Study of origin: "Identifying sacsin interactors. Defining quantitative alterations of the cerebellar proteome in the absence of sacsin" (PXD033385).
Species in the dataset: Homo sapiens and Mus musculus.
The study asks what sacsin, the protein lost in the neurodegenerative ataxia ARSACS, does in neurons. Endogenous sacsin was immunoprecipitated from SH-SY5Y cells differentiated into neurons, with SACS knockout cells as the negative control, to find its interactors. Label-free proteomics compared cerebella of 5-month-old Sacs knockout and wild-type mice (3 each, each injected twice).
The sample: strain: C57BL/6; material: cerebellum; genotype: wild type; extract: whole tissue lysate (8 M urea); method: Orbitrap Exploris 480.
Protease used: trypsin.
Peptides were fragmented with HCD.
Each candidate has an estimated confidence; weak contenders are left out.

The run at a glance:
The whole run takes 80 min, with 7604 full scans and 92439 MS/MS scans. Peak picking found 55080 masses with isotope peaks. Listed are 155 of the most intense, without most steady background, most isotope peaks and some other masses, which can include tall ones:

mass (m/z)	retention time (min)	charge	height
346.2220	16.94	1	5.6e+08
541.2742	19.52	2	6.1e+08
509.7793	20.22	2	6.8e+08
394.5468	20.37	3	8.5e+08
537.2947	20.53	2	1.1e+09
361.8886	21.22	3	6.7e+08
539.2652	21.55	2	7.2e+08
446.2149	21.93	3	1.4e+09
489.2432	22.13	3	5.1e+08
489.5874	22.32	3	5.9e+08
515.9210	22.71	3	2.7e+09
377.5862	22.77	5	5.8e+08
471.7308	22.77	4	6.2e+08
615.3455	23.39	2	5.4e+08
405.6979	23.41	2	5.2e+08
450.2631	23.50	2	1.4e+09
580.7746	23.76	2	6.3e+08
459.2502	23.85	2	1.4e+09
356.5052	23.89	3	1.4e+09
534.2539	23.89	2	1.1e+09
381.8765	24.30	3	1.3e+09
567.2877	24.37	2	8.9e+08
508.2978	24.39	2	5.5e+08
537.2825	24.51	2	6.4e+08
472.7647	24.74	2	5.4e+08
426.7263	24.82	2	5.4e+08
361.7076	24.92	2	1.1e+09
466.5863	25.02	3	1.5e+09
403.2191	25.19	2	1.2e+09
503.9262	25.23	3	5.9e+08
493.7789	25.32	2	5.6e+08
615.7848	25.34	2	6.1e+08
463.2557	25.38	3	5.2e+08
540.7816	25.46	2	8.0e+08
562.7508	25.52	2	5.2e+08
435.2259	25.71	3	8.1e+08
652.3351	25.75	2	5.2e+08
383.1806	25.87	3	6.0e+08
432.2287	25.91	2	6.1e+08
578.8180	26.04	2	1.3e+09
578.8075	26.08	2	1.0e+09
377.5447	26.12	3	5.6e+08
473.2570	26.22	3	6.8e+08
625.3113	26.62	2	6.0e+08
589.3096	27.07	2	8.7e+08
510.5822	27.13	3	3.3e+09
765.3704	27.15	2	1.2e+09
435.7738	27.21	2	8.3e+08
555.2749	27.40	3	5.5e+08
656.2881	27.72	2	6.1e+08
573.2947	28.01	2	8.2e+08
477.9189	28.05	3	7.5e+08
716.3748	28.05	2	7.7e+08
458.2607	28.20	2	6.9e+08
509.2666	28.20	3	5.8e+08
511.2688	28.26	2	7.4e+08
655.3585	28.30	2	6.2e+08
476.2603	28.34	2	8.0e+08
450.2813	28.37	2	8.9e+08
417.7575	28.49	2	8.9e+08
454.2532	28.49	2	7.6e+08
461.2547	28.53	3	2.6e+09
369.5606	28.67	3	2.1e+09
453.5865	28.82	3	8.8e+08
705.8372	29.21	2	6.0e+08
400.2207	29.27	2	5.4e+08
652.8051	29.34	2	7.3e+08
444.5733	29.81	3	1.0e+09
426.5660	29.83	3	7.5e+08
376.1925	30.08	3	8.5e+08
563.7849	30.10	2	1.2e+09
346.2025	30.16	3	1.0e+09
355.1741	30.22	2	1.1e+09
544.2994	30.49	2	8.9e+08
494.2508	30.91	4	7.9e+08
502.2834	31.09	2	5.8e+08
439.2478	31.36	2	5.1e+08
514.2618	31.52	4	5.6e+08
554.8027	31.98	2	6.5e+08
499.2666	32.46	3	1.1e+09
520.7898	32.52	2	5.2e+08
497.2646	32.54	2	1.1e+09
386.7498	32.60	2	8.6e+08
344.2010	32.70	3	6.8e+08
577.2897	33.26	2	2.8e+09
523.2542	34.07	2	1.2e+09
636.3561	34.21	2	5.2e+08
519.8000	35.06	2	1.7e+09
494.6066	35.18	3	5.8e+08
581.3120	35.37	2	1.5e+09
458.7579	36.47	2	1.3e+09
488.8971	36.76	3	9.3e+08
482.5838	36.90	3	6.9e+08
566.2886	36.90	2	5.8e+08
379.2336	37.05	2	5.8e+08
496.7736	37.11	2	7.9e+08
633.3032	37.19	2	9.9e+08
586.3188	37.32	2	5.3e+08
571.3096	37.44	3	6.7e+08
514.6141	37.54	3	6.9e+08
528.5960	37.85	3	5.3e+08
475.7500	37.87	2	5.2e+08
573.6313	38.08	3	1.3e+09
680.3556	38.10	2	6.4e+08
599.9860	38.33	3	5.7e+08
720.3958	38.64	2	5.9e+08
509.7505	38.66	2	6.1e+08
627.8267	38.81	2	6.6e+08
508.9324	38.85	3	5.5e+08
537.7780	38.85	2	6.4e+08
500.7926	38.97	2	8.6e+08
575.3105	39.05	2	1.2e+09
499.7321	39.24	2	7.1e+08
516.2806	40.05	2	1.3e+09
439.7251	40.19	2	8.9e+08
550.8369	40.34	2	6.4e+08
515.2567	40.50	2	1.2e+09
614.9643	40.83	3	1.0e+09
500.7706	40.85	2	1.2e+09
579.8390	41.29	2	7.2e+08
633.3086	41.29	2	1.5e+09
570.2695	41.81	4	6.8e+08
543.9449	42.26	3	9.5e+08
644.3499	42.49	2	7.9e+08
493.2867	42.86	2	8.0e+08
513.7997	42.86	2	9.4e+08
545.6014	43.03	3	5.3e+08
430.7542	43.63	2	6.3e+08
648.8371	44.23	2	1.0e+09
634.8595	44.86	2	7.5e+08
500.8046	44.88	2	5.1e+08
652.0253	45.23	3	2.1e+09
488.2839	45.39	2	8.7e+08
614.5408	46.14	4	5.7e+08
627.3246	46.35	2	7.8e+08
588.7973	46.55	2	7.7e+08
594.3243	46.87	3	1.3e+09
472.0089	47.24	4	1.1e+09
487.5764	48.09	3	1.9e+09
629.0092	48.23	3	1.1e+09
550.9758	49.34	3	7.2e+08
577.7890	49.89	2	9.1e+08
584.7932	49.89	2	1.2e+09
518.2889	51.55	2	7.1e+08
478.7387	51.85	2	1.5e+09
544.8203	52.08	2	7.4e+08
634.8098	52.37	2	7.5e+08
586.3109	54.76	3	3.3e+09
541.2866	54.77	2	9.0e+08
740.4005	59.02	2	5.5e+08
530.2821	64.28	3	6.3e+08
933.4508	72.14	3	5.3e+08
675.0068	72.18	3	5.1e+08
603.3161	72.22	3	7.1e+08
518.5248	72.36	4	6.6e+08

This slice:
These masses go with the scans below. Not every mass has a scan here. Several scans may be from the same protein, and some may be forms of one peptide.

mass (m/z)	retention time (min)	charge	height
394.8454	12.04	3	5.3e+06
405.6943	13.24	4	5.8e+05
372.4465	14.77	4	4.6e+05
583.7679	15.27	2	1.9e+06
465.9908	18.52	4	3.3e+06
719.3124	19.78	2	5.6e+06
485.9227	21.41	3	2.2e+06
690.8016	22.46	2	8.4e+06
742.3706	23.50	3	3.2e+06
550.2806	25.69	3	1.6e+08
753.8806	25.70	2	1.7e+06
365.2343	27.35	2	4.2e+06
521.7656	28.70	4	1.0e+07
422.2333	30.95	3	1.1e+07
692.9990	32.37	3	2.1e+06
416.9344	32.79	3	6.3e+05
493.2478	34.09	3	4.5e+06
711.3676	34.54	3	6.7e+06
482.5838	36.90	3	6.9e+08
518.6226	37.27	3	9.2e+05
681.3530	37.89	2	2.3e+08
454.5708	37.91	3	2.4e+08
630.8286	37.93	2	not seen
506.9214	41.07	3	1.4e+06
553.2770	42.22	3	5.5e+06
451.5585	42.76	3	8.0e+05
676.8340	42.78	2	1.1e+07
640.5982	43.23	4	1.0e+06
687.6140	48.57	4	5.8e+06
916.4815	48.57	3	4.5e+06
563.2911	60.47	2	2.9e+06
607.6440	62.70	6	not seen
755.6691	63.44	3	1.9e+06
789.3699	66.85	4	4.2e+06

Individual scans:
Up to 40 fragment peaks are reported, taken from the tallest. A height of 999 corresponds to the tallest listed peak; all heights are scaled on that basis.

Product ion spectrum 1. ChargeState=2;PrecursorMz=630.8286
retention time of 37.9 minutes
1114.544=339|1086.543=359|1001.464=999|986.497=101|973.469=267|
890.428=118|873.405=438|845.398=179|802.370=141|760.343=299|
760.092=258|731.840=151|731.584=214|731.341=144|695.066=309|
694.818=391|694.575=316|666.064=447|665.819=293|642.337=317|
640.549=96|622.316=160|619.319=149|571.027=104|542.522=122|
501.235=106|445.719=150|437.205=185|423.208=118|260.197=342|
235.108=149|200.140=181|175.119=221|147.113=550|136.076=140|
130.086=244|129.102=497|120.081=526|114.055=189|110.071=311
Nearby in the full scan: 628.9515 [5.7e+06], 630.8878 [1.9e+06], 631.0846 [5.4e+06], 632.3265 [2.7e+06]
Matches:
#1 AWRLDC[Carbamidomethyl]AQLK 99%
From: 2',3'-cyclic-nucleotide 3'-phosphodiesterase (Cnp, P16330)
Fragment matches:
mz,ion
147.113,y1
260.197,y2
619.319,y5
642.337,b5
802.370,b6
873.405,b7
437.205,b7^2
1001.464,b8
501.235,b8^2
1114.544,b9
129.102,y1-H2O
130.086,y1-NH3
973.469,a8
622.316,parent-NH3^2

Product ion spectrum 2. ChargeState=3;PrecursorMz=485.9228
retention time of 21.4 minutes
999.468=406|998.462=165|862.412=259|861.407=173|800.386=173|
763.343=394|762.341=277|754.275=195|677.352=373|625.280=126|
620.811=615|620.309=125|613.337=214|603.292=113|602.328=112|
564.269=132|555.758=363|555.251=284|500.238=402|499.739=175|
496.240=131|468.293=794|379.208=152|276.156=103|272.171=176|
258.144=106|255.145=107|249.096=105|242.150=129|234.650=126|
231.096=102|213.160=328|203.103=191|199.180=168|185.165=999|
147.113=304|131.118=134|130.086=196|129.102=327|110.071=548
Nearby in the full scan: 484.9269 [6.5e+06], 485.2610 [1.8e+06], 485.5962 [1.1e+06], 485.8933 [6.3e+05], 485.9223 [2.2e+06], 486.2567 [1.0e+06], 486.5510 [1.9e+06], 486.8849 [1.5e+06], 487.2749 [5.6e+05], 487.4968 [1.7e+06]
Matches:
#1 TEERLGNTSPVPR 90%
From: Centrosomal protein of 170 kDa protein B (Cep170b, Q80U49)
Fragment matches:
mz,ion
272.171,y2
468.293,y4
234.650,y4^2
613.337,y11^2
231.096,b2
800.386,b7
255.145,y2-NH3
203.103,a2
Looks chimeric with: VLLQHVHEGYEK, charge 3, m/z 484.59; its peaks: y1 147.113, b2 213.160, y2 276.156, y4 496.240, y5 625.280, y6 762.341, y7 861.407, y8 998.462

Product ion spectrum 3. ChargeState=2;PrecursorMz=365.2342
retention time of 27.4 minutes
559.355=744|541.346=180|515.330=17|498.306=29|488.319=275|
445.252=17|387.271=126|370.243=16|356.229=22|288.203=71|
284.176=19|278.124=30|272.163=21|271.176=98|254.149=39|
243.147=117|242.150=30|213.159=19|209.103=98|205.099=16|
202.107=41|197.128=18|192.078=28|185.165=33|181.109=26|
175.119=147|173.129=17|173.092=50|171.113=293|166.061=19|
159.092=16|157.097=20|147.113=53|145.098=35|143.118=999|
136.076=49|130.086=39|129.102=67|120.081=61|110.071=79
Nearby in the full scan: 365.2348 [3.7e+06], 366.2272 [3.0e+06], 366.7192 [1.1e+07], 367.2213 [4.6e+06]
Matches:
#1 GLATVIR 80%
From: Staphylococcal nuclease domain-containing protein 1 (Snd1, Q78PY7) (or a close relative), if the peptide is right
Fragment matches:
mz,ion
175.119,y1
288.203,y2
387.271,y3
488.319,y4
559.355,y5
171.113,b2
242.150,b3
271.176,y2-NH3
370.243,y3-NH3
541.346,y5-H2O
143.118,a2
356.229,parent-H2O^2
145.098,int(AT-CO)
173.092,int(AT)
185.165,int(VI-CO)
213.159,int(VI)
254.149,int(ATV-H2O)
272.163,int(ATV)

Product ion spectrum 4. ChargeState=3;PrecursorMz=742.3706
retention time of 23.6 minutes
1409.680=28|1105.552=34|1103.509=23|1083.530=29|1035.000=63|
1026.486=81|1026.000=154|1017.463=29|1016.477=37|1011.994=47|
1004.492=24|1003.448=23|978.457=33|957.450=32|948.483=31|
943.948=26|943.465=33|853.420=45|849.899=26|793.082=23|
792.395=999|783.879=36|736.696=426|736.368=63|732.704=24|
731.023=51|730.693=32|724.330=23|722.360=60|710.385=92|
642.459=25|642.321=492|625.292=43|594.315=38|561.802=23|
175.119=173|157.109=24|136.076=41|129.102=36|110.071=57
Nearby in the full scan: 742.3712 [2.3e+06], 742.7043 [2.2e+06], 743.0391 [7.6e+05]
Matches:
#1 RLQEDPNYSPQRFPNAHR 99%
From: Large proline-rich protein BAG6 (Bag6, Q9Z1R2)
Fragment matches:
mz,ion
175.119,y1
594.315,y5
561.802,y9^2
792.395,y13^2
849.899,y14^2
978.457,y16^2
1035.000,y17^2
642.321,b5
853.420,b7
1016.477,b8
1103.509,b9
1026.000,b17^2
157.109,y1-H2O
1105.552,y9-NH3
783.879,y13-NH3^2
1026.486,y17-NH3^2
625.292,b5-NH3
736.368,parent-H2O^3
736.696,parent-NH3^3
110.071,imm(H)
136.076,imm(Y)

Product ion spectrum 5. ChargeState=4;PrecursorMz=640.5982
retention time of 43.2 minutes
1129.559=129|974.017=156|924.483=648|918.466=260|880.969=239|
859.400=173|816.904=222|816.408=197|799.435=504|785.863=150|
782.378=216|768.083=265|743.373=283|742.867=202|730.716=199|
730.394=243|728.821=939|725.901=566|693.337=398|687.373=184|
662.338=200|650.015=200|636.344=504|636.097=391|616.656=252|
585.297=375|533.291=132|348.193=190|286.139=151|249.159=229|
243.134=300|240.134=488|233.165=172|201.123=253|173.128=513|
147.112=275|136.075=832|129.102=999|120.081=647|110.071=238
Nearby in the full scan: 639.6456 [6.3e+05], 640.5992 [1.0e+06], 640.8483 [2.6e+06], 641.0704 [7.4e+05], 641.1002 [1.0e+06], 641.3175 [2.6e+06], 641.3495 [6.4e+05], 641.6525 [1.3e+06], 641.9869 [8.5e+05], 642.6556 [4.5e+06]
Matches:
#1 EKLELVSYFGKRPPGVLHC[Carbamidomethyl]TTK 90%
From: 2',3'-cyclic-nucleotide 3'-phosphodiesterase (Cnp, P16330)
Fragment matches:
mz,ion
147.112,y1
799.435,y14^2
533.291,y14^3
880.969,y15^2
924.483,y16^2
616.656,y16^3
974.017,y17^2
687.373,y18^3
730.394,y19^3
768.083,y20^3
725.901,b12^2
129.102,y1-H2O
240.134,b2-H2O
636.097,parent-H2O^4
636.344,parent-NH3^4
243.134,int(LE)
110.071,imm(H)
120.081,imm(F)
136.075,imm(Y)

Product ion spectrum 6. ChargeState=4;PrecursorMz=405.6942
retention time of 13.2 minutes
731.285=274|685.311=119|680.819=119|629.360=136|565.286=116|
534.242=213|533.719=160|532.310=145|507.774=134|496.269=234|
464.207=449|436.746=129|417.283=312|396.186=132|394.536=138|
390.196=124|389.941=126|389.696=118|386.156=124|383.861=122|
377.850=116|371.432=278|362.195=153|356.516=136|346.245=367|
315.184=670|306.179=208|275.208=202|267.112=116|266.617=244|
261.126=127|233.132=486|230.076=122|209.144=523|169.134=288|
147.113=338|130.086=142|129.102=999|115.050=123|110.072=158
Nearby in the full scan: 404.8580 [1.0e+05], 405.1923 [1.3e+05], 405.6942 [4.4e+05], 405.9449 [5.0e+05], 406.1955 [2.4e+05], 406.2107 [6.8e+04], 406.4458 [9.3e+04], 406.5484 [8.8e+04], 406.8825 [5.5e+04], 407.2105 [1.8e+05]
Matches:
#1 M[Oxidation]LGGDEEKDPDAAKK 99%
From: Complexin-1 (Cplx1, P63040)
Fragment matches:
mz,ion
147.113,y1
275.208,y2
346.245,y3
417.283,y4
209.144,y4^2
532.310,y5
629.360,y6
315.184,y6^2
436.746,y8^2
261.126,b2
129.102,y1-H2O
130.086,y1-NH3
306.179,y6-H2O^2
233.132,a2
389.696,parent-CH4SO^4
115.050,int(GG)
230.076,int(GGD)

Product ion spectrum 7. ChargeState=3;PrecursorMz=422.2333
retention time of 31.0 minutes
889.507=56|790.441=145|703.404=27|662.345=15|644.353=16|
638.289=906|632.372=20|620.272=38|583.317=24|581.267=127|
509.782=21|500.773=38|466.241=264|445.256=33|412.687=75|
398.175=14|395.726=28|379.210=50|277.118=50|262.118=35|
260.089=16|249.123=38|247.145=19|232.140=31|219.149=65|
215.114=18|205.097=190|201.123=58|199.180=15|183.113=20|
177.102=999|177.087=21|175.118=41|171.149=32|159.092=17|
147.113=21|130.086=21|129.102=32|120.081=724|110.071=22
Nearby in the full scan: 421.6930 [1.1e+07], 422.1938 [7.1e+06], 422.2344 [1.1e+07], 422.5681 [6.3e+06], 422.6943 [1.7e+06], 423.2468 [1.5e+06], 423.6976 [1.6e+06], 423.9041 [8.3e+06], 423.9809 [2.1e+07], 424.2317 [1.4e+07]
Matches:
#1 VFEVSASRLEK 99%
From: Leucine--tRNA ligase, cytoplasmic (Lars1, Q8BMJ2)
Fragment matches:
mz,ion
147.113,y1
632.372,y5
703.404,y6
790.441,y7
395.726,y7^2
889.507,y8
445.256,y8^2
509.782,y9^2
583.317,y10^2
247.145,b2
129.102,y1-H2O
130.086,y1-NH3
500.773,y9-H2O^2
219.149,a2
120.081,imm(F)
Looks chimeric with: GFGDSFGR, charge 2, m/z 421.69; its peaks: y1 175.118, b2 205.097, y2 232.140, b3 262.118, y3 379.210, y4 466.241, y5 581.267, y6 638.289

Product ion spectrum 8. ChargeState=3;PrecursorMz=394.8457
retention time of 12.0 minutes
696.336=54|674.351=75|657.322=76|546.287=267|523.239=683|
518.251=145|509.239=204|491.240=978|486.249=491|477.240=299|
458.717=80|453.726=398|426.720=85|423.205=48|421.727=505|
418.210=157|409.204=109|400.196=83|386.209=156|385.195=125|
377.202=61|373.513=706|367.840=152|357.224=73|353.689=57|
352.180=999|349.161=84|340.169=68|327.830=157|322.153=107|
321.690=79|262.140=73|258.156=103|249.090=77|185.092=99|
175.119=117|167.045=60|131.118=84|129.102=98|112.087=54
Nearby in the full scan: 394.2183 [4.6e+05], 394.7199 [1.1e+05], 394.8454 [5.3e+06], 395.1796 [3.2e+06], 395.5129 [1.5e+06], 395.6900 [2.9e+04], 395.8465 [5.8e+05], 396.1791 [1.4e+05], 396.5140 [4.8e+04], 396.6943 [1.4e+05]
Matches:
#1 M[Oxidation]EAEREVM[Oxidation]R 99%
From: Complexin-1 (Cplx1, P63040)
Fragment matches:
mz,ion
175.119,y1
322.153,y2
353.689,y5^2
418.210,y6^2
453.726,y7^2
518.251,y8^2
258.156,y2-CH4SO
357.224,y3-CH4SO
321.690,y5-CH4SO^2
386.209,y6-CH4SO^2
409.204,y6-H2O^2
421.727,y7-CH4SO^2
486.249,y8-CH4SO^2
509.239,y8-H2O^2
249.090,a2
373.513,parent-CH4SO^3
112.087,imm(R-NH3)

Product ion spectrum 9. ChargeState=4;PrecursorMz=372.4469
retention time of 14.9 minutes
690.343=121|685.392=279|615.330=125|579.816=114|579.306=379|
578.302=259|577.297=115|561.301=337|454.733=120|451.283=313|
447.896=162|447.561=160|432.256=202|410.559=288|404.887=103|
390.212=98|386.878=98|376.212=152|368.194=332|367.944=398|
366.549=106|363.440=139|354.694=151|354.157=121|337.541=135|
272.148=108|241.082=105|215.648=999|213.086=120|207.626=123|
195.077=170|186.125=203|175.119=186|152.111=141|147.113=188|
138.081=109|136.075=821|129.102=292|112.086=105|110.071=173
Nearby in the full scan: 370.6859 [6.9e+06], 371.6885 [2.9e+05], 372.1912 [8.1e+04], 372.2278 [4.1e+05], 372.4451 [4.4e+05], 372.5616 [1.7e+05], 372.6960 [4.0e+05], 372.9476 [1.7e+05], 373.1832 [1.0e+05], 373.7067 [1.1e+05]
Matches:
#1 QEALRQAEEERK 99%
From: Complexin-1 (Cplx1, P63040)
Fragment matches:
mz,ion
147.113,y1
152.111,y2^2
432.256,y3
561.301,y4
690.343,y5
579.816,y9^2
386.878,y9^3
615.330,y10^2
410.559,y10^3
447.561,b11^3
129.102,y1-H2O
207.626,y3-H2O^2
272.148,y4-H2O^2
241.082,b2-NH3
354.694,b6-H2O^2
390.212,b7-H2O^2
454.733,b8-H2O^2
367.944,parent-H2O^4
368.194,parent-NH3^4
112.086,imm(R-NH3)
447.896,b11^3 iso1

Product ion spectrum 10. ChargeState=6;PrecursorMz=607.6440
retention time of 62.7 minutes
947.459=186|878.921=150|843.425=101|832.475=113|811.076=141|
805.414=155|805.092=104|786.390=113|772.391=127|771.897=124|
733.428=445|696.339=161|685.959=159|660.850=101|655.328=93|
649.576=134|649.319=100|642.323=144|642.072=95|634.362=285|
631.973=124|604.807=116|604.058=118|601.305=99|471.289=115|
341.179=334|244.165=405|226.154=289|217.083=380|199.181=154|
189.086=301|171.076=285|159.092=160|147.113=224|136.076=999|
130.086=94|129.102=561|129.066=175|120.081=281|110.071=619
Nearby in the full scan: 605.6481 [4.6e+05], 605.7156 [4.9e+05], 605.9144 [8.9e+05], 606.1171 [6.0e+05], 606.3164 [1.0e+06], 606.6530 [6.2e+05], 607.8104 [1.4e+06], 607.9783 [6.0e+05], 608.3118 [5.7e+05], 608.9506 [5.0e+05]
Matches:
#1 TDPKDPANYILHAVLVHSGDNHGGHYVVYLNPK 90%
From: Ubiquitin carboxyl-terminal hydrolase 7 (Usp7, Q6A4J8)
Fragment matches:
mz,ion
147.113,y1
244.165,y2
471.289,y4
634.362,y5
733.428,y6
878.921,y16^2
947.459,y17^2
631.973,y17^3
805.092,y22^3
217.083,b2
129.102,y1-H2O
130.086,y1-NH3
226.154,y2-H2O
341.179,y3-NH3
189.086,a2
604.807,parent-NH3^6
110.071,imm(H)
136.076,imm(Y)

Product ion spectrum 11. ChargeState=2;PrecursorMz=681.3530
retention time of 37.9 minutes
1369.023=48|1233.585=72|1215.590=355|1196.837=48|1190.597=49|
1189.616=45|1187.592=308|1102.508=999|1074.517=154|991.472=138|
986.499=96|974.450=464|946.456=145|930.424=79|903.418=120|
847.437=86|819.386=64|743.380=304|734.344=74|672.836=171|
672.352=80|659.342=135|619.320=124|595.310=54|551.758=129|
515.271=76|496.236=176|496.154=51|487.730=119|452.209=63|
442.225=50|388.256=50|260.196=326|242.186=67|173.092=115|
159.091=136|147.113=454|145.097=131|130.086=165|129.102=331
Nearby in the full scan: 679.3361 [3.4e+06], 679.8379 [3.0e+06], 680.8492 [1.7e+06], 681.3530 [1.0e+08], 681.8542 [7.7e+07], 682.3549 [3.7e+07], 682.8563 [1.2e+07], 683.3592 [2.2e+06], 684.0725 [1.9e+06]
Compared with scan 1, this peptide measures about 101.05 Da heavier. The peaks in common include scan 1's y1, y2 and y5. Shifted by that mass, divided by the ion's charge: that scan's b5 to 743.380 (b6 here), b6 to 903.418 (b7 here), b7 to 974.450 (b8 here), b7^2 to 487.730 (b8^2 here), b8 to 1102.508 (b9 here).
Matches:
#1 TAWRLDC[Carbamidomethyl]AQLK 99%
From: 2',3'-cyclic-nucleotide 3'-phosphodiesterase (Cnp, P16330)
Fragment matches:
mz,ion
147.113,y1
260.196,y2
388.256,y3
619.320,y5
734.344,y6
847.437,y7
1189.616,y9
595.310,y9^2
173.092,b2
515.271,b4
743.380,b6
903.418,b7
452.209,b7^2
974.450,b8
487.730,b8^2
1102.508,b9
551.758,b9^2
1215.590,b10
129.102,y1-H2O
130.086,y1-NH3
242.186,y2-H2O
986.499,y8-NH3
145.097,a2
946.456,a8
1074.517,a9
1187.592,a10
672.352,parent-H2O^2
672.836,parent-NH3^2
159.091,imm(W)

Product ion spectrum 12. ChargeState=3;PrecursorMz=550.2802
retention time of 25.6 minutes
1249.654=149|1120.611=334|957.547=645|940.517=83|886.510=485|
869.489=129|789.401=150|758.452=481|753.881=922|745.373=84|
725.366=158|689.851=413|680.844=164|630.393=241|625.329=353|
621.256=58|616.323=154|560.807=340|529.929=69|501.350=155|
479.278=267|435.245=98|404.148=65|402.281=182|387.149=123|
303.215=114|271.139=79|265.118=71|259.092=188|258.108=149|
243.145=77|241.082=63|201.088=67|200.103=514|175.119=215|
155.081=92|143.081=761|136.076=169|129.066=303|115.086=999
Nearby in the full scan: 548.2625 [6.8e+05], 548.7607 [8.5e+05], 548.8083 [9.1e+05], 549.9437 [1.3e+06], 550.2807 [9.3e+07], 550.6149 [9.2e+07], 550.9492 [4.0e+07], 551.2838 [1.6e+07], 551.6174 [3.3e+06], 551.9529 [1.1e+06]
Matches:
#1 AAGAEEYAQQEVVKR 99%
From: 2',3'-cyclic-nucleotide 3'-phosphodiesterase (Cnp, P16330)
Fragment matches:
mz,ion
175.119,y1
303.215,y2
402.281,y3
501.350,y4
630.393,y5
758.452,y6
886.510,y7
957.547,y8
479.278,y8^2
1120.611,y9
560.807,y9^2
1249.654,y10
625.329,y10^2
689.851,y11^2
725.366,y12^2
753.881,y13^2
789.401,y14^2
143.081,b2
200.103,b3
271.139,b4
869.489,y7-NH3
435.245,y7-NH3^2
940.517,y8-NH3
616.323,y10-H2O^2
680.844,y11-H2O^2
745.373,y13-NH3^2
115.086,a2
243.145,a4
129.066,int(AG)
201.088,int(AE)
241.082,int(EE-H2O)
258.108,int(QE)
259.092,int(EE)
387.149,int(GAEE)
136.076,imm(Y)

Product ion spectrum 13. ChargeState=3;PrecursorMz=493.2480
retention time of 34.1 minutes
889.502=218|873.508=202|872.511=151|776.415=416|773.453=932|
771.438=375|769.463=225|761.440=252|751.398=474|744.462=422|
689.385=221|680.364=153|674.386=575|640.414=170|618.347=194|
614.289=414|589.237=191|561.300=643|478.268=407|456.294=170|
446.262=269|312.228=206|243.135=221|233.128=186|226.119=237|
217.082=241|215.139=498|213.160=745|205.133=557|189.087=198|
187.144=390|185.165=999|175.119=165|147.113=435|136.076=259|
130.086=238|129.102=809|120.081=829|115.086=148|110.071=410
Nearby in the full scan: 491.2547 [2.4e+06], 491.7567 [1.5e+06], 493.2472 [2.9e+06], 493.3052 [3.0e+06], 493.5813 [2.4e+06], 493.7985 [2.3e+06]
Matches:
#1 NQW[Dioxidation]QLSADDLKK 35%
From: 2',3'-cyclic-nucleotide 3'-phosphodiesterase (Cnp, P16330), if the peptide is right
Fragment matches:
mz,ion
147.113,y1
618.347,y5
689.385,y6
776.415,y7
889.502,y8
589.237,b4
129.102,y1-H2O
130.086,y1-NH3

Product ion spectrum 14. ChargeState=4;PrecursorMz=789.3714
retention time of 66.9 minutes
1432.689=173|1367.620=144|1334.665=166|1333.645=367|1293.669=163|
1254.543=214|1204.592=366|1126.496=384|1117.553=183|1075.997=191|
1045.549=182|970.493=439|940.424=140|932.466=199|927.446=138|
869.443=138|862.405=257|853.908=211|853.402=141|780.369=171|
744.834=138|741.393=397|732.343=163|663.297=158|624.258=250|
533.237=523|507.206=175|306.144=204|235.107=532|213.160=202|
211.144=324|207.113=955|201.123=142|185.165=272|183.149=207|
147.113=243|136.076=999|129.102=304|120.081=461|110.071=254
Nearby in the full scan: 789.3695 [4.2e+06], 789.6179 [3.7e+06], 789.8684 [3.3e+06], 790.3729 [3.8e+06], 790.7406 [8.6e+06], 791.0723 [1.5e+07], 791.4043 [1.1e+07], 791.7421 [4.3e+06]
Matches:
#1 AYAANSHQEQM[Oxidation]LAQYVESFTQGSIEAHK 90%
From: Dipeptidyl peptidase 3 (Dpp3, Q99KK7)
Fragment matches:
mz,ion
147.113,y1
741.393,y7
869.443,y8
970.493,y9
1117.553,y10
1204.592,y11
1333.645,y12
1432.689,y13
862.405,y15^2
235.107,b2
306.144,b3
624.258,b11^2
129.102,y1-H2O
853.402,y15-H2O^2
853.908,y15-NH3^2
207.113,a2
201.123,int(SI)
110.071,imm(H)
120.081,imm(F)
136.076,imm(Y)

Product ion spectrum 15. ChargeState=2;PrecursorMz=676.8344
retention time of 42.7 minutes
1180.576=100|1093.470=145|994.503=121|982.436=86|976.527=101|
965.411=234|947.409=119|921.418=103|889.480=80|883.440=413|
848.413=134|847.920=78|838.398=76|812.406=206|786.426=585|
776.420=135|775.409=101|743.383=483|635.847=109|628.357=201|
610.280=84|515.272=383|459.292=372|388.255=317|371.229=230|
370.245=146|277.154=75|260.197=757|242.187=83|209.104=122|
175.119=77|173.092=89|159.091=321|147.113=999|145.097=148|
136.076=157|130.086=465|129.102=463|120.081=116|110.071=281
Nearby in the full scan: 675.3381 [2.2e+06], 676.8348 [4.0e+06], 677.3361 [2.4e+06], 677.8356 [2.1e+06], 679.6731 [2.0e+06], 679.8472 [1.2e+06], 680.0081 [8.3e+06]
Compared with scan 11, the neutral mass is about 9.04 Da lighter. The peaks in common include that scan's b2, b4, b6, y1, y2 and y3. Shifted by that mass: scan 11's b8 to 965.411, b9 to 1093.470, y5 to 610.280, y7 to 838.398, y9 to 1180.576.
Matches:
#1 TAWRLDC[Trioxidation]AQLK 90%
From: 2',3'-cyclic-nucleotide 3'-phosphodiesterase (Cnp, P16330)
Fragment matches:
mz,ion
147.113,y1
260.197,y2
388.255,y3
459.292,y4
610.280,y5
838.398,y7
994.503,y8
1180.576,y9
173.092,b2
515.272,b4
628.357,b5
743.383,b6
965.411,b8
1093.470,b9
129.102,y1-H2O
130.086,y1-NH3
242.187,y2-H2O
370.245,y3-H2O
371.229,y3-NH3
947.409,b8-H2O
145.097,a2
159.091,imm(W)

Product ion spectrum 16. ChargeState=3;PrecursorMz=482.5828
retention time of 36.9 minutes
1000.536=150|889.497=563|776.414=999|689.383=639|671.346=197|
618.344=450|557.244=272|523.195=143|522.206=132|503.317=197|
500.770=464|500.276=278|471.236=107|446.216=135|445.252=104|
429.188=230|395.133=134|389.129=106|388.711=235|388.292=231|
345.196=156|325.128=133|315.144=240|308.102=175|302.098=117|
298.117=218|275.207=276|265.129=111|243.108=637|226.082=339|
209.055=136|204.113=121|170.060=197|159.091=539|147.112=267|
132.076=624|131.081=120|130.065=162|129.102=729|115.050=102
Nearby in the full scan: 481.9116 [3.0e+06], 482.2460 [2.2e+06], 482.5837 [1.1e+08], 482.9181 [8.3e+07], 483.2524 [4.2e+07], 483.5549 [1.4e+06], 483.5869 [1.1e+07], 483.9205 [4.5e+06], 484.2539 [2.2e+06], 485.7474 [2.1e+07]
Matches:
#1 NQWQLSADDLKK 99%
From: 2',3'-cyclic-nucleotide 3'-phosphodiesterase (Cnp, P16330)
Fragment matches:
mz,ion
147.112,y1
275.207,y2
388.292,y3
503.317,y4
618.344,y5
689.383,y6
345.196,y6^2
776.414,y7
388.711,y7^2
889.497,y8
445.252,y8^2
243.108,b2
429.188,b3
557.244,b4
129.102,y1-H2O
1000.536,y9-NH3
500.276,y9-H2O^2
500.770,y9-NH3^2
226.082,b2-NH3
302.098,int(ADD)
315.144,int(QW)
389.129,int(SADD)
159.091,imm(W)

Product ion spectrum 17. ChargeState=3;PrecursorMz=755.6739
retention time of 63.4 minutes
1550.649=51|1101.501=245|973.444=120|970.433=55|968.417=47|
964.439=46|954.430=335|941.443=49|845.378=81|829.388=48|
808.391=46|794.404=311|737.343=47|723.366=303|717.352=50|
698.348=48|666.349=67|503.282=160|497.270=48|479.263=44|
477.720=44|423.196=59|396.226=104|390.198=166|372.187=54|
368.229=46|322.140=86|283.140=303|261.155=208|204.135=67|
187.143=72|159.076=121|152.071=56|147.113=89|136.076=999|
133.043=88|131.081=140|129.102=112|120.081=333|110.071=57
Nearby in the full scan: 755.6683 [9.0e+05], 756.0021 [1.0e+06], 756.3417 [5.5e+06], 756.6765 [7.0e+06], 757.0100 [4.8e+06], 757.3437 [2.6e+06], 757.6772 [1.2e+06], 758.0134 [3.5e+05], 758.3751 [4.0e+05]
Matches: not identified
A peptide near this m/z would explain some peaks: SAYPGQITSNM[Oxidation]FC[Carbamidomethyl]AGYLEGGK, charge 3, m/z 756.34; its peaks: y1 147.113, b2 159.076, y2 204.135, y3 261.155, b3 322.140, y4 390.198, y5 503.282, y6 666.349, b7 717.352, y7 723.366, y8 794.404, y9 954.430, y10 1101.501

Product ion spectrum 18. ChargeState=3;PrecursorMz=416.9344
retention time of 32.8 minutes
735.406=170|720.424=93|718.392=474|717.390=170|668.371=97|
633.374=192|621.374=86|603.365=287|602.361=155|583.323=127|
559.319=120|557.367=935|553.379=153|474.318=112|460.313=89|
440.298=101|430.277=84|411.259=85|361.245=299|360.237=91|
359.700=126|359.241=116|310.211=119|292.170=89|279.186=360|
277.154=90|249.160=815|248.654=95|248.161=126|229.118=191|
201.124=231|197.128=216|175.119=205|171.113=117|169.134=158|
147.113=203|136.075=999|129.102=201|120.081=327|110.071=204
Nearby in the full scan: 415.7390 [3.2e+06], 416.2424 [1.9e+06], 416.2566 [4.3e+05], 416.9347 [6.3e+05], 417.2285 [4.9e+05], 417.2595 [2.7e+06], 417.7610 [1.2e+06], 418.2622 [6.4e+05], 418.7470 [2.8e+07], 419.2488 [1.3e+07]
Matches:
#1 ARVLLLSHLAR 90%
From: Translocation protein SEC63 homolog (Sec63, Q8VHE0)
Fragment matches:
mz,ion
175.119,y1
359.241,y3
248.654,y4^2
583.323,y5
292.170,y5^2
440.298,b4
553.379,b5
411.259,parent-NH3^3
110.071,imm(H)

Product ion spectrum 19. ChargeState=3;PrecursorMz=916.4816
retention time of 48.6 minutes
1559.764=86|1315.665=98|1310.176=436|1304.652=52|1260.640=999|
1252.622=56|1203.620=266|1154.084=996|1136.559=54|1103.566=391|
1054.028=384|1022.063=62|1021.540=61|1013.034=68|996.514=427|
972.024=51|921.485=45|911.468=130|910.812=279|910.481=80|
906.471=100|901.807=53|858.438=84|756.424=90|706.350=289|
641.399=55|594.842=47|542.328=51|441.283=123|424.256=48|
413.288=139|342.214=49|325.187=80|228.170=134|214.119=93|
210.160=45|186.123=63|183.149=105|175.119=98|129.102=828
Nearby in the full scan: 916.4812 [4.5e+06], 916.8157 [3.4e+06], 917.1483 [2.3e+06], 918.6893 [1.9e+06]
Matches:
#1 KVNVTVDYIRPASPATETVPAFSER 99%
From: Staphylococcal nuclease domain-containing protein 1 (Snd1, Q78PY7)
Fragment matches:
mz,ion
175.119,y1
706.350,y6
906.471,y8
1136.559,y10
1304.652,y12
1559.764,y15
858.438,y16^2
996.514,y18^2
1054.028,y19^2
1103.566,y20^2
1154.084,y21^2
1203.620,y22^2
1260.640,y23^2
1310.176,y24^2
228.170,b2
342.214,b3
441.283,b4
542.328,b5
641.399,b6
756.424,b7
594.842,b10^2
921.485,b17^2
972.024,b18^2
1021.540,b19^2
210.160,b2-H2O
325.187,b3-NH3
424.256,b4-NH3
1013.034,b19-NH3^2
413.288,a4
910.481,parent-H2O^3
910.812,parent-NH3^3
186.123,int(VN-CO)
214.119,int(VN)

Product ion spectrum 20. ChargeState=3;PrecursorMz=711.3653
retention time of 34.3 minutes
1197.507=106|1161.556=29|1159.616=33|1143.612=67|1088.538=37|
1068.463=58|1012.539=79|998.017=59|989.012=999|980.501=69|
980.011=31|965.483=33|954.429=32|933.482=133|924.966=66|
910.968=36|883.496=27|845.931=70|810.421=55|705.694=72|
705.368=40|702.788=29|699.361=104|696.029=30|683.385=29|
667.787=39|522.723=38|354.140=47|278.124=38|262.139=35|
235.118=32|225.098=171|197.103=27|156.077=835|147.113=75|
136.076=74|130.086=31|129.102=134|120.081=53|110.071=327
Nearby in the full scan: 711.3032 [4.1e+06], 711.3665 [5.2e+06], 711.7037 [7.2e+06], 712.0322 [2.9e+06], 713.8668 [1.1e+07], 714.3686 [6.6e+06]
Matches:
#1 HYLAEVQKGEILSEEEQK at M+2 50%
#2 M[Oxidation]REIVLTQIGQC[Carbamidomethyl]GNQIGAK 10%
The evidence is split between these peptides.
From: Choline/ethanolamine kinase (Chkb, O55229), if the peptide is right
Fragment matches, taking the likeliest candidate:
mz,ion
147.113,y1
1161.556,y10
129.102,y1-H2O
130.086,y1-NH3
110.071,imm(H)
136.076,imm(Y)

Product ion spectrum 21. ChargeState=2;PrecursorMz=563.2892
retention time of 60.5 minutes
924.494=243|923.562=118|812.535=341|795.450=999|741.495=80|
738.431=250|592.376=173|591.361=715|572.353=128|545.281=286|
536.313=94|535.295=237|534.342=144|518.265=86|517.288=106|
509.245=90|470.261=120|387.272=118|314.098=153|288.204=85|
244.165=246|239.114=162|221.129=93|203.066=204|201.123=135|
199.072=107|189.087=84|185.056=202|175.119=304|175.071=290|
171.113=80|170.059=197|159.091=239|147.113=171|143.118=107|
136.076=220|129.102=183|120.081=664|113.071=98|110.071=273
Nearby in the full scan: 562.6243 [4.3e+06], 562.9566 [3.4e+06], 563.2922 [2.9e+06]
Matches:
#1 EGNSFGFVLR 99%
From: Glutamate receptor-interacting protein 2 (GRIP2, Q9C0E4, Homo sapiens)
Fragment matches:
mz,ion
175.119,y1
288.204,y2
387.272,y3
534.342,y4
591.361,y5
738.431,y6
470.261,y8^2
120.081,imm(F)

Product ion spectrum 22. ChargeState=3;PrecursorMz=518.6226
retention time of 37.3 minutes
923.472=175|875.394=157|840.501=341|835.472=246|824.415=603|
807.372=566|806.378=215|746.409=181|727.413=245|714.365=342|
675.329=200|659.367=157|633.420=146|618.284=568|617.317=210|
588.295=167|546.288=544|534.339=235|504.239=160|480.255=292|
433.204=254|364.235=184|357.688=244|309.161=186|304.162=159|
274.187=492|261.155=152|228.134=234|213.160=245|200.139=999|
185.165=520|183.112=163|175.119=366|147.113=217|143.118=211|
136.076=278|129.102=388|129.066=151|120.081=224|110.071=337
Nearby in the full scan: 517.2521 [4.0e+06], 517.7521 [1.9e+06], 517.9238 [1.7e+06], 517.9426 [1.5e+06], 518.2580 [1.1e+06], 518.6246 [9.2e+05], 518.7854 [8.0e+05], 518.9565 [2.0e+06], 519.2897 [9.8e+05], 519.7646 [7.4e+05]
Matches:
#1 ETNRLLLPHAFSR 90%
From: Proline-rich protein PRCC (PRCC, Q92733, Homo sapiens)
Fragment matches:
mz,ion
175.119,y1
480.255,y4
617.317,y5
309.161,y5^2
714.365,y6
357.688,y6^2
727.413,b6
840.501,b7
110.071,imm(H)
120.081,imm(F)

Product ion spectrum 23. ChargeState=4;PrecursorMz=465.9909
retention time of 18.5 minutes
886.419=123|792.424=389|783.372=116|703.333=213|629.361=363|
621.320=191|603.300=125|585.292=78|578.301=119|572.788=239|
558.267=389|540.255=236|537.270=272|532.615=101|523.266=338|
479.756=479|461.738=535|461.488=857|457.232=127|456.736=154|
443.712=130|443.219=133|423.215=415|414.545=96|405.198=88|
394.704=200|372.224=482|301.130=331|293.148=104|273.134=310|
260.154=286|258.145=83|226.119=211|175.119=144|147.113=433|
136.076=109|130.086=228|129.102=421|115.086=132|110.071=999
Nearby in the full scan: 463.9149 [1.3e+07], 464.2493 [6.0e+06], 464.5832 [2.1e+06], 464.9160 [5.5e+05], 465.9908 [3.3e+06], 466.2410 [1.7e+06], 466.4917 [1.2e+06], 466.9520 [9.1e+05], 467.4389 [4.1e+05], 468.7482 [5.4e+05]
Matches:
#1 QHRPTPADLGPGDTSRR 99%
From: Centrosomal protein of 170 kDa protein B (Cep170b, Q80U49)
Fragment matches:
mz,ion
175.119,y1
260.154,y4^2
423.215,y8^2
479.756,y9^2
572.788,y11^2
621.320,y12^2
414.545,y12^3
532.615,y15^3
578.301,y16^3
537.270,b10^2
405.198,b3-NH3
603.300,b5-NH3
886.419,b8-NH3
443.219,b8-H2O^2
443.712,b8-NH3^2
461.488,parent-H2O^4
461.738,parent-NH3^4
110.071,imm(H)

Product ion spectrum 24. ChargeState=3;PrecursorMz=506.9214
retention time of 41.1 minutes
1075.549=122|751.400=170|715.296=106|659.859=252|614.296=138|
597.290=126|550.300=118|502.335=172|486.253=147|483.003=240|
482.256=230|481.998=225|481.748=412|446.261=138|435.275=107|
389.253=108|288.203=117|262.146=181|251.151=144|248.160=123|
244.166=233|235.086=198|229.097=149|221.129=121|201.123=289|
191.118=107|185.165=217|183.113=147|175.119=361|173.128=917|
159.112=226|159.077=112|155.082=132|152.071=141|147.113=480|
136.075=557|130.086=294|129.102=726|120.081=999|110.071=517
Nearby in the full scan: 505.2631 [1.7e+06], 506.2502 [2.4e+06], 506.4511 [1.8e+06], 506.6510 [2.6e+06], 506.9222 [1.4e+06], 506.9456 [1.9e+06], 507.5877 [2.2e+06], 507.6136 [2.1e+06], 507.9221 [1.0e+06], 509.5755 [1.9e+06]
Matches:
#1 KYPAWDAHFIDR 90%
From: XK-related protein 7 (Xkr7, Q5GH64)
Fragment matches:
mz,ion
175.119,y1
550.300,y4
614.296,y10^2
110.071,imm(H)
120.081,imm(F)
136.075,imm(Y)

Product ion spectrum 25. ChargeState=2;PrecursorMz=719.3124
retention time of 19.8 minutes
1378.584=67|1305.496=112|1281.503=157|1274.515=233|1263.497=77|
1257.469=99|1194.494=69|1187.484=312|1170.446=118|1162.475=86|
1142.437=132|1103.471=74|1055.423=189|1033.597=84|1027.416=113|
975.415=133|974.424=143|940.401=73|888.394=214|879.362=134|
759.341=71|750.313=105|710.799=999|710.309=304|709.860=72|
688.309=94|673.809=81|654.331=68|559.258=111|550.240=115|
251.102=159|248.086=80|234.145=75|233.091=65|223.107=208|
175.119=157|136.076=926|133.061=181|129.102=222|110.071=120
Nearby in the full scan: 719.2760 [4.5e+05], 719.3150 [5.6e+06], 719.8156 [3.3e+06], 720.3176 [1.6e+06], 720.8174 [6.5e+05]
Matches:
#1 RSWEEAESQC[Carbamidomethyl]R 99%
From: Brevican core protein (Bcan, Q61361)
Fragment matches:
mz,ion
175.119,y1
550.240,y4
750.313,y6
879.362,y7
1194.494,y9
1281.503,y10
559.258,b4
688.309,b5
759.341,b6
888.394,b7
975.415,b8
1103.471,b9
1263.497,b10
710.309,parent-H2O^2
710.799,parent-NH3^2

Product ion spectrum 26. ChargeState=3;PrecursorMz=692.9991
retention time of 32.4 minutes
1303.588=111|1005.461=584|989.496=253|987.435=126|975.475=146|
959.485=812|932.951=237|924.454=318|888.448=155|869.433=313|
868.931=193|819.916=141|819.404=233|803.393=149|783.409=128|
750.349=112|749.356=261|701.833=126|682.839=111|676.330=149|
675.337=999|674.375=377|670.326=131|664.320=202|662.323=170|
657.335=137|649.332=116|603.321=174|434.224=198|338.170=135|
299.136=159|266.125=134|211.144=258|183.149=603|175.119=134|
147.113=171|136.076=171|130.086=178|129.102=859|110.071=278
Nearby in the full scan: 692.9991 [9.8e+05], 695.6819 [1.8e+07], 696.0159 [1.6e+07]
Matches:
#1 RIAFDAESDPSNVPGSGTEK 99%
From: Engulfment and cell motility protein 2 (Elmo2, Q8BHL5)
Fragment matches:
mz,ion
147.113,y1
434.224,y4
675.337,y7
338.170,y7^2
888.448,y9
975.475,y10
603.321,b5
803.393,b7
1005.461,b9
1303.588,b12
701.833,b13^2
750.349,b14^2
129.102,y1-H2O
130.086,y1-NH3
657.335,b6-NH3
299.136,int(PSN)

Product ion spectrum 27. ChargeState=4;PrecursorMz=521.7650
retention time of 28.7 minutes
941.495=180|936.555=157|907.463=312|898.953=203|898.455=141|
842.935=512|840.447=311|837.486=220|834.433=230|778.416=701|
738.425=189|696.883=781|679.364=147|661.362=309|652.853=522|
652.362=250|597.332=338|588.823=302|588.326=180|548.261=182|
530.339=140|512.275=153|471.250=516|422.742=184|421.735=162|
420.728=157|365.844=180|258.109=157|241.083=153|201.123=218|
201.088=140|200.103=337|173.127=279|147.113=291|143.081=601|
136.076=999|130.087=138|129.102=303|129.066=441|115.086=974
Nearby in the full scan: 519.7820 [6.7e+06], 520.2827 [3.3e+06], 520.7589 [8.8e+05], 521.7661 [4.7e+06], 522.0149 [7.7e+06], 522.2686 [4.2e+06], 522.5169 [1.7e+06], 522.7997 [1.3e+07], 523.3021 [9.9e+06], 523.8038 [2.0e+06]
Compared with scan 12, the neutral mass is about 435.21 Da heavier. Shared peaks include scan 12's b2 and b3. Shifted by that mass, divided by the ion's charge: that scan's y2 to 738.425 (y6 here), y3 to 837.486 (y7 here), y4 to 936.555 (y8 here), y8^2 to 696.883 (y12^2 here), y9^2 to 778.416 (y13^2 here).
Matches:
#1 AAGAEEYAQQEVVKRSYGK 99%
From: 2',3'-cyclic-nucleotide 3'-phosphodiesterase (Cnp, P16330)
Fragment matches:
mz,ion
147.113,y1
738.425,y6
837.486,y7
936.555,y8
597.332,y10^2
661.362,y11^2
696.883,y12^2
778.416,y13^2
842.935,y14^2
907.463,y15^2
143.081,b2
200.103,b3
129.102,y1-H2O
130.087,y1-NH3
588.326,y10-H2O^2
588.823,y10-NH3^2
652.362,y11-H2O^2
652.853,y11-NH3^2
834.433,y14-NH3^2
898.455,y15-H2O^2
898.953,y15-NH3^2
115.086,a2
129.066,int(AG)
201.088,int(AE)
258.109,int(QE)
136.076,imm(Y)

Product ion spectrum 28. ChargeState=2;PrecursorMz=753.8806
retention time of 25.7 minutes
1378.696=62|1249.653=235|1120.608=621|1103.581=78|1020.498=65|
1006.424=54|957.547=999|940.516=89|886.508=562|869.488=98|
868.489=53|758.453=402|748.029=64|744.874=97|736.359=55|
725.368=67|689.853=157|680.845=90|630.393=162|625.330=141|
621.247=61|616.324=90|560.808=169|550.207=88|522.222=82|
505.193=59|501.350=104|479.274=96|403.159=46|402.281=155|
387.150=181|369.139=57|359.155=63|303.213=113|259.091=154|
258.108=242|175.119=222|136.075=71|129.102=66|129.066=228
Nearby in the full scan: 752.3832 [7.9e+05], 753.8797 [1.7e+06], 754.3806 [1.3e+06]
Relative to scan 12, this peptide measures about 142.07 Da lighter. Shared peaks include scan 12's y8, y8^2, y9, y9^2, y10, y10^2, y11^2 and y12^2. Shifted by that mass: that scan's b4 to 129.066 (b2 here).
Matches:
#1 GAEEYAQQEVVKR 99%
From: 2',3'-cyclic-nucleotide 3'-phosphodiesterase (Cnp, P16330)
Fragment matches:
mz,ion
175.119,y1
303.213,y2
402.281,y3
501.350,y4
630.393,y5
758.453,y6
886.508,y7
957.547,y8
479.274,y8^2
1120.608,y9
560.808,y9^2
1249.653,y10
625.330,y10^2
1378.696,y11
689.853,y11^2
725.368,y12^2
129.066,b2
258.108,b3
387.150,b4
621.247,b6
869.488,y7-NH3
940.516,y8-NH3
1103.581,y9-NH3
616.324,y10-H2O^2
680.845,y11-H2O^2
369.139,b4-H2O
359.155,a4
744.874,parent-H2O^2
259.091,int(EE)
136.075,imm(Y)

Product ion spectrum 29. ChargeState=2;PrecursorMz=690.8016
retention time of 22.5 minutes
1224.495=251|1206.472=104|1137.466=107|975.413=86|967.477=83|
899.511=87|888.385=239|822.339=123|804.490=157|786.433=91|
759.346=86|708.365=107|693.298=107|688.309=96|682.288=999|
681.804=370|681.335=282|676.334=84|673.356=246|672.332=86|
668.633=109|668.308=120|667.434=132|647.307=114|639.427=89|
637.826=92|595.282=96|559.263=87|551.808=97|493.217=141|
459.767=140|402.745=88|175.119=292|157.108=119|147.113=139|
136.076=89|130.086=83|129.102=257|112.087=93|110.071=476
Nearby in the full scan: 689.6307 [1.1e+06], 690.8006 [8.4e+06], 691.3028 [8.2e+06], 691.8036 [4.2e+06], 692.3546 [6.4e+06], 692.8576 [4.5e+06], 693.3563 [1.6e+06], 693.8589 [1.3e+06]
Against scan 25, this peptide measures about 57.02 Da lighter. Shared peaks include that scan's b4, b5, b6, b7, b8 and y1. Shifted by that mass: that scan's b10 to 1206.472, y4 to 493.217, y6 to 693.298, y7 to 822.339, y9 to 1137.466.
Matches:
#1 RSWEEAESQCR 99%
From: Brevican core protein (Bcan, Q61361)
Fragment matches:
mz,ion
175.119,y1
493.217,y4
693.298,y6
822.339,y7
1137.466,y9
1224.495,y10
559.263,b4
688.309,b5
759.346,b6
888.385,b7
975.413,b8
1206.472,b10
157.108,y1-H2O
681.804,parent-H2O^2
682.288,parent-NH3^2
112.087,imm(R-NH3)

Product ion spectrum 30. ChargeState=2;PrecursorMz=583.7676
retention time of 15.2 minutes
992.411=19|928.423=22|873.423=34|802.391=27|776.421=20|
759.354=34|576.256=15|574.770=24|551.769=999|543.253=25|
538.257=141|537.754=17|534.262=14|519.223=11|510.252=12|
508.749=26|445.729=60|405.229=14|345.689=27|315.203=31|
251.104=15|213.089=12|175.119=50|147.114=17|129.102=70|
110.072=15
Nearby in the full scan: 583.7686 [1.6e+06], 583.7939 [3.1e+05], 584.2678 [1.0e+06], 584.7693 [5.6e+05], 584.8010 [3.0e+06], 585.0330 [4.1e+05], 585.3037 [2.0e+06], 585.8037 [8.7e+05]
Relative to scan 8, the neutral mass is about 15.99 Da lighter. Recurring here: that scan's y1. Shifted by that mass, divided by the ion's charge: scan 8's y5^2 to 345.689, y7^2 to 445.729, y8^2 to 510.252.
Matches:
#1 M[Oxidation]EAEREVMR 99%
From: Complexin-1 (Cplx1, P63040)
Fragment matches:
mz,ion
175.119,y1
405.229,y3
534.262,y4
345.689,y5^2
445.729,y7^2
510.252,y8^2
992.411,b8
802.391,y6-NH3
873.423,y7-NH3
213.089,b2-CH4SO
928.423,b8-CH4SO
551.769,parent-CH4SO^2
574.770,parent-H2O^2

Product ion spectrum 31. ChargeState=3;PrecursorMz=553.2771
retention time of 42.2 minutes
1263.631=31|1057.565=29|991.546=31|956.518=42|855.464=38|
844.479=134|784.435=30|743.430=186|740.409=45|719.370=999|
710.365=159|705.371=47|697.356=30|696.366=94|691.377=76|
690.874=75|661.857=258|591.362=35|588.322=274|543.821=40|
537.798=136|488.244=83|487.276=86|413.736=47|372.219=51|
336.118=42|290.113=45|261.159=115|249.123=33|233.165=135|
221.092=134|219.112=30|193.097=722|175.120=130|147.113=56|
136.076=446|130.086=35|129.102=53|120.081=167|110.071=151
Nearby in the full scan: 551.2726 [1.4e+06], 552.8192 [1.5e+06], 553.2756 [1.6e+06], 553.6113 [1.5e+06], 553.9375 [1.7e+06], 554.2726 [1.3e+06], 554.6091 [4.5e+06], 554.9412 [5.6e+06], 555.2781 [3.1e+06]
Matches: unknown

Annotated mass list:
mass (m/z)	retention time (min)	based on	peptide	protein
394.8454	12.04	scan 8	M[Oxidation]EAEREVM[Oxidation]R	Cplx1
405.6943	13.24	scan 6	M[Oxidation]LGGDEEKDPDAAKK	Cplx1
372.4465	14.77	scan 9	QEALRQAEEERK	Cplx1
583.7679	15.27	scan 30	M[Oxidation]EAEREVMR	Cplx1
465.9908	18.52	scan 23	QHRPTPADLGPGDTSRR	Cep170b
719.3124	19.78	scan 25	RSWEEAESQC[Carbamidomethyl]R	Bcan
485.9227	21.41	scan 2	TEERLGNTSPVPR	Cep170b
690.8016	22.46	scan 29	RSWEEAESQCR	Bcan
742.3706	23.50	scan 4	RLQEDPNYSPQRFPNAHR	Bag6
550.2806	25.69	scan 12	AAGAEEYAQQEVVKR	Cnp
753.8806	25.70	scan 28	GAEEYAQQEVVKR	Cnp
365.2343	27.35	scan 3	GLATVIR (uncertain)	Snd1 (or a close relative), if the peptide is right
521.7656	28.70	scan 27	AAGAEEYAQQEVVKRSYGK	Cnp
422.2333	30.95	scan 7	VFEVSASRLEK	Lars1
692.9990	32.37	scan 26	RIAFDAESDPSNVPGSGTEK	Elmo2
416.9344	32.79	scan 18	ARVLLLSHLAR	Sec63
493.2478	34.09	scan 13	NQW[Dioxidation]QLSADDLKK (only a guess)	Cnp, if the peptide is right
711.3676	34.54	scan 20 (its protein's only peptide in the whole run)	HYLAEVQKGEILSEEEQK at M+2 (uncertain)	Chkb, if the peptide is right (rests on one peptide)
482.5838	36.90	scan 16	NQWQLSADDLKK	Cnp
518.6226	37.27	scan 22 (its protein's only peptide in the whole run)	ETNRLLLPHAFSR	PRCC (rests on one peptide)
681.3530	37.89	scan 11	TAWRLDC[Carbamidomethyl]AQLK	Cnp
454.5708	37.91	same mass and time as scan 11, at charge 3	TAWRLDC[Carbamidomethyl]AQLK	Cnp
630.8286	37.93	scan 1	AWRLDC[Carbamidomethyl]AQLK	Cnp
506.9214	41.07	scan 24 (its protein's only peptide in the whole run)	KYPAWDAHFIDR	Xkr7 (rests on one peptide)
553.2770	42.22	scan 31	no label	-
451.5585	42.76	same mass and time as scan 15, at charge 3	TAWRLDC[Trioxidation]AQLK	Cnp
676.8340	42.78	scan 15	TAWRLDC[Trioxidation]AQLK	Cnp
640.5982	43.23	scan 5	EKLELVSYFGKRPPGVLHC[Carbamidomethyl]TTK	Cnp
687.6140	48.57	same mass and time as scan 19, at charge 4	KVNVTVDYIRPASPATETVPAFSER	Snd1
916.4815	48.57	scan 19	KVNVTVDYIRPASPATETVPAFSER	Snd1
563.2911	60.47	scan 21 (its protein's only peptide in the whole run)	EGNSFGFVLR	GRIP2 (rests on one peptide)
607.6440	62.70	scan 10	TDPKDPANYILHAVLVHSGDNHGGHYVVYLNPK	Usp7
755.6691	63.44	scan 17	no label	-
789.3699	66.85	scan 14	AYAANSHQEQM[Oxidation]LAQYVESFTQGSIEAHK	Dpp3

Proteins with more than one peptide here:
- Scans 1, 5, 11, 12, 15, 16, 27 and 28: 7 peptides of 2',3'-cyclic-nucleotide 3'-phosphodiesterase (Cnp, P16330). These scans cover residues 151-161, 164-175, 233-254 and 261-279 of its 420 residues. Scan 13 may belong here too.
- Scans 2 and 23: 2 peptides of Centrosomal protein of 170 kDa protein B (Cep170b, Q80U49). These scans cover residues 470-482 and 1004-1020 of its 1574 residues.
- Scans 6, 8, 9 and 30: 3 peptides of Complexin-1 (Cplx1, P63040). These scans cover residues 19-33, 38-49 and 55-63 of its 134 residues.